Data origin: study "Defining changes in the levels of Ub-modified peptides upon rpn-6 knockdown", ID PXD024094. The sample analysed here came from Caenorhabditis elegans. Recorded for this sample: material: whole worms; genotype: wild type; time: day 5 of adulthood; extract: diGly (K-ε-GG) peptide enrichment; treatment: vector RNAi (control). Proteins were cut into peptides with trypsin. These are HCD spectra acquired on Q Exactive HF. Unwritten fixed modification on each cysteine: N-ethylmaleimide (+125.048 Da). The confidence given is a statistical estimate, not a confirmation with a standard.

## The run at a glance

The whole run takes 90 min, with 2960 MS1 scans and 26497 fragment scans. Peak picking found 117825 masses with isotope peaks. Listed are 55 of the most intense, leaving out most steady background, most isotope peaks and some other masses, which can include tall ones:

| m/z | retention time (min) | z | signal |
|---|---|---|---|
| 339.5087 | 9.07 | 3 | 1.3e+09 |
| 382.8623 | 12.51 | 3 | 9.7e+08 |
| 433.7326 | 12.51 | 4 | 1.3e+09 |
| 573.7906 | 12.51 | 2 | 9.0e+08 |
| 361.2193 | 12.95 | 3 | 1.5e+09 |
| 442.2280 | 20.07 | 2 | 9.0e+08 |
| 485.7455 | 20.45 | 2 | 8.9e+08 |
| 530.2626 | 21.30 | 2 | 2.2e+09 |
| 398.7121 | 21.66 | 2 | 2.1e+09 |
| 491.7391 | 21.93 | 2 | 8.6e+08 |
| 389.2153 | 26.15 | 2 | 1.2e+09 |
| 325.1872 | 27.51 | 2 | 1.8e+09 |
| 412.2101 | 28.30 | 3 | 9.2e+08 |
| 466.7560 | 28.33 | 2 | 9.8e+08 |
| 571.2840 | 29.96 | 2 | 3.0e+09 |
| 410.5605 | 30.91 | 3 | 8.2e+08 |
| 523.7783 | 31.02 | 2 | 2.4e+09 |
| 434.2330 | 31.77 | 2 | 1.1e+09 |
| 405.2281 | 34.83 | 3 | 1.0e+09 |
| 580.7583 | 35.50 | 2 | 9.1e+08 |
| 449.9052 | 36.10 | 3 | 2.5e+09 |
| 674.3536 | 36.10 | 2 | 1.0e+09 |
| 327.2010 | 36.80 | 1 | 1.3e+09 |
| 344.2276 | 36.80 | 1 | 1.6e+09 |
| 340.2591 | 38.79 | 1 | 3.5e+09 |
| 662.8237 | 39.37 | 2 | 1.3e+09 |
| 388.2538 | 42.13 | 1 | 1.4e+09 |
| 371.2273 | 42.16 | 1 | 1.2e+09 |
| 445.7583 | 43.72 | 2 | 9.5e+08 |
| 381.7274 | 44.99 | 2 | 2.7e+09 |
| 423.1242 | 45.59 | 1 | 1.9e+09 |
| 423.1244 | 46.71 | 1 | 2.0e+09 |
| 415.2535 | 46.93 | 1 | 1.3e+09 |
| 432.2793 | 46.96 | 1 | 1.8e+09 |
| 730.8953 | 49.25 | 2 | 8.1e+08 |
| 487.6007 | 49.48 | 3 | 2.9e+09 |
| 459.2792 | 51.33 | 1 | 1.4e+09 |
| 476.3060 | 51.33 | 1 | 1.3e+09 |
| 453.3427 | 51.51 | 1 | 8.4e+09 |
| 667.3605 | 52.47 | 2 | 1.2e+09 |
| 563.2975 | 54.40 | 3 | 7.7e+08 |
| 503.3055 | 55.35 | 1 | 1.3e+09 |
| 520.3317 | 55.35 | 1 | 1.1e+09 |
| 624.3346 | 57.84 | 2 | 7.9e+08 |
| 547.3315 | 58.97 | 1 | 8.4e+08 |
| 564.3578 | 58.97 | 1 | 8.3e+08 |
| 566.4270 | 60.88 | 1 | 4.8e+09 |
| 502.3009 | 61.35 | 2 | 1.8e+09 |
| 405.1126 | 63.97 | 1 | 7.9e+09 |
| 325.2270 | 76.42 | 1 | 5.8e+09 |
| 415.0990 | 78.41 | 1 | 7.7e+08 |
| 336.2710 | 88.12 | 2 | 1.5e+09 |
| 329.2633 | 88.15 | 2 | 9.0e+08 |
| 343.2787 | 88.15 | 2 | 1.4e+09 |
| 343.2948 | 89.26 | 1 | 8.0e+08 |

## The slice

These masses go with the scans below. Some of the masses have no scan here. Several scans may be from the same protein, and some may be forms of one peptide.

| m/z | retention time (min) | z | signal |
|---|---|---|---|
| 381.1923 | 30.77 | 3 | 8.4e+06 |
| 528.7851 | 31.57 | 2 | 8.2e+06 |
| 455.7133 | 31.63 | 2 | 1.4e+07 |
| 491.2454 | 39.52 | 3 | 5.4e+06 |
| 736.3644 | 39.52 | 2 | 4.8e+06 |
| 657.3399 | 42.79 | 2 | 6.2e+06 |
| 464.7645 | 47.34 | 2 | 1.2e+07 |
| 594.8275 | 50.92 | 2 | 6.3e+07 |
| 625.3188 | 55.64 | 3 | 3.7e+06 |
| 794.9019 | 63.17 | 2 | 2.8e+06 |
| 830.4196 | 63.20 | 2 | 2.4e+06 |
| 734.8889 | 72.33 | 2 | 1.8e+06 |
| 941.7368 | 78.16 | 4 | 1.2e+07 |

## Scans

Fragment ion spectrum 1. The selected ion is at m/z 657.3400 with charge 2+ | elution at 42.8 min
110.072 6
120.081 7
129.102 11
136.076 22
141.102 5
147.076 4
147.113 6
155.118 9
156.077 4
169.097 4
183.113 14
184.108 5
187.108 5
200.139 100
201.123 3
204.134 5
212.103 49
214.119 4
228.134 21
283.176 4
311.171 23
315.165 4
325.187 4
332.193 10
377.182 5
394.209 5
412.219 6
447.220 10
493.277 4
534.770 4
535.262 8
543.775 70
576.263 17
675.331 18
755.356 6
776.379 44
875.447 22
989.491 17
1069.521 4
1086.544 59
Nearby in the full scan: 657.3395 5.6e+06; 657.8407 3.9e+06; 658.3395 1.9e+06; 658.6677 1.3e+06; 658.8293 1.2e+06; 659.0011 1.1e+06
Plausible peptides:
1. NLPNVTVEDQGK (99%)
Assignments: 147.11 y1; 204.13 y2; 332.19 y3; 447.22 y4; 576.26 y5; 675.33 y6; 776.38 y7; 875.45 y8; 989.49 y9; 1086.54 y10; 543.78 y10++; 228.13 b2; 325.19 b3; 129.10 y1-H2O; 187.11 y2-NH3; 315.17 y3-NH3; 1069.52 y10-NH3; 534.77 y10-H2O++; 535.26 y10-NH3++; 200.14 a2; 183.11 VT-H2O internal; 184.11 PN-CO internal; 201.12 VT internal; 212.10 PN internal; 214.12 NV internal; 311.17 PNV internal; 412.22 PNVT internal

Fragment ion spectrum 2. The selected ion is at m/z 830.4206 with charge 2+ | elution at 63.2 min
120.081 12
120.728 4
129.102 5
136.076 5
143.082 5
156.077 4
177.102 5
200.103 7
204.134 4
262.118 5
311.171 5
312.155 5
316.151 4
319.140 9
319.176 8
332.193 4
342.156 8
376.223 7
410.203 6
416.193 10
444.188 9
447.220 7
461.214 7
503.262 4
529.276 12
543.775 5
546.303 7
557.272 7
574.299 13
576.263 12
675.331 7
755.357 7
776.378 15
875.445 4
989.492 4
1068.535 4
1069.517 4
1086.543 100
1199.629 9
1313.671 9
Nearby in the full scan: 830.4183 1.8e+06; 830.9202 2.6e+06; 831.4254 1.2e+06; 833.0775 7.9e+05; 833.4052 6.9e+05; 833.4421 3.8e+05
Compared with scan 1, this peptide measures about 346.16 Da heavier. Shared peaks include scan 1's y4, y5, y6, y7, y8, y9, y10 and y10++. Moved by the same mass: scan 1's b2 to 574.30 (b6 here).
Plausible peptides:
1. AAGFNLPNVTVEDQGK (99%)
Assignments: 204.13 y2; 332.19 y3; 447.22 y4; 576.26 y5; 675.33 y6; 776.38 y7; 875.45 y8; 989.49 y9; 1086.54 y10; 543.78 y10++; 1199.63 y11; 1313.67 y12; 143.08 b2; 200.10 b3; 461.21 b5; 574.30 b6; 129.10 y1-H2O; 1068.54 y10-H2O; 1069.52 y10-NH3; 444.19 b5-NH3; 557.27 b6-NH3; 546.30 a6; 262.12 FN internal; 311.17 PNV internal; 319.14 GFN internal; 120.08 imm F

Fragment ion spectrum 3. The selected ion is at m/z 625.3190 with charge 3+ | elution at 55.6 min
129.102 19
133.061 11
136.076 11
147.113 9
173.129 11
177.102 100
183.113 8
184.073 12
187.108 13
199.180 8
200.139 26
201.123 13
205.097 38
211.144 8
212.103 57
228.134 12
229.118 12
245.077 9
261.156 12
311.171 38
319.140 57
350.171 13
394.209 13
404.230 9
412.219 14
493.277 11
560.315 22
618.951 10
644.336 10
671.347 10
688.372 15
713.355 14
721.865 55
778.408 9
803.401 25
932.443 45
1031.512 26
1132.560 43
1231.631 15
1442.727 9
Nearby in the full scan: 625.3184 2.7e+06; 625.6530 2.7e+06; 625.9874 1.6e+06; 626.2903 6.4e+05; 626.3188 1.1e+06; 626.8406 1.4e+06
Plausible peptides:
1. GFNLPNVTVEDQGK[+114.0429]NK (99%)
Assignments: 147.11 y1; 261.16 y2; 560.32 y4; 688.37 y5; 803.40 y6; 932.44 y7; 1031.51 y8; 1132.56 y9; 1231.63 y10; 1442.73 y12; 721.87 y12++; 778.41 y13++; 205.10 b2; 319.14 b3; 129.10 y1-H2O; 671.35 y5-NH3; 713.36 y12-NH3++; 177.10 a2; 173.13 VT-CO internal; 183.11 VT-H2O internal; 200.14 NL-CO internal; 201.12 VT internal; 211.14 LP internal; 212.10 PN internal; 228.13 NL internal; 229.12 VE internal; 245.08 ED internal; 311.17 PNV internal; 412.22 PNVT internal

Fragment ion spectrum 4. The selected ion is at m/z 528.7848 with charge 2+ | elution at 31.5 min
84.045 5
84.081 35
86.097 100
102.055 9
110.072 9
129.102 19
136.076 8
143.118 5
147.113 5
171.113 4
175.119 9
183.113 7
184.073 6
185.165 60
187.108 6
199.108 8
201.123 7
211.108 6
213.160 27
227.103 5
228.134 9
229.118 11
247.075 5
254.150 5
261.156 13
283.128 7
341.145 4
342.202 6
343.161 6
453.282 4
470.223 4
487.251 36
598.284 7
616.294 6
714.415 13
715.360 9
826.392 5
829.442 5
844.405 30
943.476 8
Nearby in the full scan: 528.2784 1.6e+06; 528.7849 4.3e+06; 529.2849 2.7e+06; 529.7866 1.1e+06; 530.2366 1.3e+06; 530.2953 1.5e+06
Plausible peptides:
1. IVEVEPENK (98%)
Assignments: 147.11 y1; 261.16 y2; 487.25 y4; 616.29 y5; 715.36 y6; 844.41 y7; 943.48 y8; 213.16 b2; 342.20 b3; 129.10 y1-H2O; 470.22 y4-NH3; 598.28 y5-H2O; 826.39 y7-H2O; 185.17 a2; 199.11 EP-CO internal; 201.12 VE-CO internal; 211.11 VE-H2O internal; 227.10 EP internal; 229.12 VE internal; 341.15 PEN internal; 84.05 imm E-H2O; 84.08 imm K-NH3; 86.10 imm L/I; 102.06 imm E

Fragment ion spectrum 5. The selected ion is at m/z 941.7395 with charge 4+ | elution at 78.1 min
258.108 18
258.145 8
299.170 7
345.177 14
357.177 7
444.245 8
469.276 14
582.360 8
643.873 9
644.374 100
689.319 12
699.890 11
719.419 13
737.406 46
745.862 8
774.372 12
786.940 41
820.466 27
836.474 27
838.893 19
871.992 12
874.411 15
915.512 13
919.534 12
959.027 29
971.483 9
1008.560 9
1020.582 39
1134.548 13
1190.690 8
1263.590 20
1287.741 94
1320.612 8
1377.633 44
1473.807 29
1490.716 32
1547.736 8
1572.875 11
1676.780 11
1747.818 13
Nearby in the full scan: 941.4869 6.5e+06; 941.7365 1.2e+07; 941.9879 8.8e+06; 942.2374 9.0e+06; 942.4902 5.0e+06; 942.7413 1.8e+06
Plausible peptides: unassigned

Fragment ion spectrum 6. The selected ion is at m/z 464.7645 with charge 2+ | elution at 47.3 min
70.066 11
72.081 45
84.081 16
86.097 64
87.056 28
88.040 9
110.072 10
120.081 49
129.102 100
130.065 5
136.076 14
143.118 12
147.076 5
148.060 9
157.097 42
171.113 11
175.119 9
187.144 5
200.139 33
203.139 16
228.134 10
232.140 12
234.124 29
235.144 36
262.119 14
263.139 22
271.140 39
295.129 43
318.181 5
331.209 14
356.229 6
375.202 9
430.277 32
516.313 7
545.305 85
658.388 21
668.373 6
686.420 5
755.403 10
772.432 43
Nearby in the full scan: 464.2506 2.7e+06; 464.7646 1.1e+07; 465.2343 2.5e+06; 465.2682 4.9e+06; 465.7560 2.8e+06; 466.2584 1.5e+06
Plausible peptides:
1. GVNIDVVGR (99%)
Assignments: 175.12 y1; 232.14 y2; 331.21 y3; 430.28 y4; 545.31 y5; 658.39 y6; 772.43 y7; 157.10 b2; 271.14 b3; 755.40 y7-NH3; 129.10 a2; 200.14 NI-CO internal; 228.13 NI internal; 72.08 imm V; 86.10 imm L/I; 87.06 imm N; 88.04 imm D

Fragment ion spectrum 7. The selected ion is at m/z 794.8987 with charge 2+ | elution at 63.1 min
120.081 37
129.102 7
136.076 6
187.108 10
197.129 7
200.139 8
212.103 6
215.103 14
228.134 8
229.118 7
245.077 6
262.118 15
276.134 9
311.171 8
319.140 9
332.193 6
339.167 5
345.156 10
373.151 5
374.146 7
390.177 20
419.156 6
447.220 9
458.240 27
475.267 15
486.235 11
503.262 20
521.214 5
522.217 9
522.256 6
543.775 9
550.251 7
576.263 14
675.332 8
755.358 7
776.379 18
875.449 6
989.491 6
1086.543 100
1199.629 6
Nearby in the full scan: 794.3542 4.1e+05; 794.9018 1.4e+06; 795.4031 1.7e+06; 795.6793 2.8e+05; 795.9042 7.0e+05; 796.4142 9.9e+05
Relative to scan 2, this peptide measures about 71.04 Da lighter. Shared peaks include that scan's y5, y6, y7, y8, y9, y10, y10++ and y11. Shifted by that mass: that scan's b5 to 390.18 (b4 here), b6 to 503.26 (b5 here).
Plausible peptides:
1. AGFNLPNVTVEDQGK (99%)
Assignments: 332.19 y3; 447.22 y4; 576.26 y5; 675.33 y6; 776.38 y7; 875.45 y8; 989.49 y9; 1086.54 y10; 543.78 y10++; 1199.63 y11; 276.13 b3; 390.18 b4; 503.26 b5; 129.10 y1-H2O; 187.11 y2-NH3; 373.15 b4-NH3; 486.24 b5-NH3; 475.27 a5; 200.14 NL-CO internal; 212.10 PN internal; 228.13 NL internal; 229.12 VE internal; 245.08 ED internal; 262.12 FN internal; 311.17 PNV internal; 319.14 GFN internal; 120.08 imm F

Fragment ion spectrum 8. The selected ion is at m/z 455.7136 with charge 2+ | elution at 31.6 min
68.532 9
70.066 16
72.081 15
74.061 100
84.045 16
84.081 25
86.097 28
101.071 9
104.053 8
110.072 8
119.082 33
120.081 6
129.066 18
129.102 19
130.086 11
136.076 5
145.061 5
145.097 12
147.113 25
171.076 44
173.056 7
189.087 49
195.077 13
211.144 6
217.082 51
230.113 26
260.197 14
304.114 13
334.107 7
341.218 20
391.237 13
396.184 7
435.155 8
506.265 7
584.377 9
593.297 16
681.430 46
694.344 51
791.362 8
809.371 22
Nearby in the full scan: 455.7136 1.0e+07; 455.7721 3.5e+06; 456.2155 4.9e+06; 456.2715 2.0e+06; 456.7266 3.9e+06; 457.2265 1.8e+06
Plausible peptides:
1. TDTSDMLK (99%)
Assignments: 147.11 y1; 260.20 y2; 391.24 y3; 506.27 y4; 593.30 y5; 694.34 y6; 809.37 y7; 217.08 b2; 129.10 y1-H2O; 130.09 y1-NH3; 791.36 y7-H2O; 396.18 y7-H2O++; 74.06 a1; 189.09 a2; 304.11 DTS internal; 334.11 SDM internal; 435.16 TSDM internal; 84.08 imm K-NH3; 86.10 imm L/I; 104.05 imm M

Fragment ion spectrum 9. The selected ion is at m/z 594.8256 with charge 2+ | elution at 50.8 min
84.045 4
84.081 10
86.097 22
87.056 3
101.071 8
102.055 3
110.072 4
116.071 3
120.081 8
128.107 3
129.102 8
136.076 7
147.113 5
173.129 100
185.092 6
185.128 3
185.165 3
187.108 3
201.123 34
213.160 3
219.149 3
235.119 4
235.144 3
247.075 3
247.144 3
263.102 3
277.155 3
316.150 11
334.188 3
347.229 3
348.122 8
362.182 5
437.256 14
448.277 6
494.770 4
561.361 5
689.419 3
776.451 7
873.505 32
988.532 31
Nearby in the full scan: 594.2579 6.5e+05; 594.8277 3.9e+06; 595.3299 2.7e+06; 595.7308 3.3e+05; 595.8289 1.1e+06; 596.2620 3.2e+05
Plausible peptides:
1. TVDPSQLTSIK (99%)
Assignments: 147.11 y1; 347.23 y3; 448.28 y4; 561.36 y5; 689.42 y6; 776.45 y7; 873.51 y8; 437.26 y8++; 988.53 y9; 494.77 y9++; 201.12 b2; 316.15 b3; 129.10 y1-H2O; 173.13 a2; 185.09 PS internal; 84.05 imm Q-NH3; 84.08 imm K-NH3; 86.10 imm L/I; 101.07 imm Q

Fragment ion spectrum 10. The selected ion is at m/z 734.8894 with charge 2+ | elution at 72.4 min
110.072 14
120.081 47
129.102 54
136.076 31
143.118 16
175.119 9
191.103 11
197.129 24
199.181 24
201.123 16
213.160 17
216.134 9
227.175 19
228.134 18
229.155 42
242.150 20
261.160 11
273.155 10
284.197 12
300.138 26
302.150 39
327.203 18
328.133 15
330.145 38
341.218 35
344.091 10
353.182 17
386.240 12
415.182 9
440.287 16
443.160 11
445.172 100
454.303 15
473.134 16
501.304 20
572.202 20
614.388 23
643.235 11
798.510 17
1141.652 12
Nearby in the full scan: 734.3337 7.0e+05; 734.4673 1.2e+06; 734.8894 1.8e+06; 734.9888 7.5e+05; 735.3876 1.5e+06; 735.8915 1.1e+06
Plausible peptides:
1. VCDEVAIIGSKPL (99%)
Assignments: 229.16 y2; 501.30 y5; 614.39 y6; 798.51 y8; 1141.65 y11; 328.13 b2; 443.16 b3; 572.20 b4; 440.29 y9-H2O++; 300.14 a2; 273.16 GSK internal; 284.20 VAI internal; 386.24 IGSK internal; 415.18 DEVA internal; 473.13 CDE internal

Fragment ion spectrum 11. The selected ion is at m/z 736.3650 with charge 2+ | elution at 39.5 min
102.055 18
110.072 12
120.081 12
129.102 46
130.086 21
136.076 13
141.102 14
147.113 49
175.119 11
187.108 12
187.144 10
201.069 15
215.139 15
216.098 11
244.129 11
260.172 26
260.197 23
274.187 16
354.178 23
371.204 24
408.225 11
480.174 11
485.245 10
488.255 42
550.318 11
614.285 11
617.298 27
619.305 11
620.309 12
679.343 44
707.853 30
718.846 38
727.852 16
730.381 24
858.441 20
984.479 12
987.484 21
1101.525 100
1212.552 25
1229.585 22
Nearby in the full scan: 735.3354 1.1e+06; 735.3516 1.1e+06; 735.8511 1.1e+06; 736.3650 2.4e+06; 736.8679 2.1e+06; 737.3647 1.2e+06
Plausible peptides:
1. K[+114.0429]QNEQLECIK (99%)
Assignments: 147.11 y1; 260.20 y2; 488.26 y3; 617.30 y4; 730.38 y5; 858.44 y6; 987.48 y7; 1101.53 y8; 1229.59 y9; 371.20 b2; 485.25 b3; 614.29 b4; 984.48 b7; 129.10 y1-H2O; 130.09 y1-NH3; 354.18 b2-NH3; 727.85 precursor-NH3++; 102.06 imm E

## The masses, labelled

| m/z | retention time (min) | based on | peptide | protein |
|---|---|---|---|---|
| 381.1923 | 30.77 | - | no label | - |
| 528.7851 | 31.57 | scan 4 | IVEVEPENK | fkb-6 |
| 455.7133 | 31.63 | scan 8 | TDTSDMLK | rps-17 |
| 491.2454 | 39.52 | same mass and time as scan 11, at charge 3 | K[+114.0429]QNEQLECIK | fkb-6 |
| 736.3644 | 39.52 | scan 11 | K[+114.0429]QNEQLECIK | fkb-6 |
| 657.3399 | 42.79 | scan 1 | NLPNVTVEDQGK | rps-17 |
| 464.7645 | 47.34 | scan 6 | GVNIDVVGR | ule-5 |
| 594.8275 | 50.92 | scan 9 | TVDPSQLTSIK | rps-17 |
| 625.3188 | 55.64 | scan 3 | GFNLPNVTVEDQGK[+114.0429]NK | rps-17 |
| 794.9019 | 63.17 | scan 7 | AGFNLPNVTVEDQGK | rps-17 |
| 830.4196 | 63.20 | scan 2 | AAGFNLPNVTVEDQGK | rps-17 |
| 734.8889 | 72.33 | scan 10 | VCDEVAIIGSKPL | rps-17 |
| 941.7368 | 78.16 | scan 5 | no label | - |

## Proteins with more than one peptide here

- Scans 1, 2, 3, 7, 8, 9 and 10: 7 peptides of Small ribosomal subunit protein eS17 (rps-17, O01692). These scans cover residues 34-46, 90-100 and 103-128 of its 130 residues.
- Scans 4 and 11: 2 peptides of peptidylprolyl isomerase (fkb-6, O45418). These scans cover residues 315-324 and 363-371 of its 431 residues.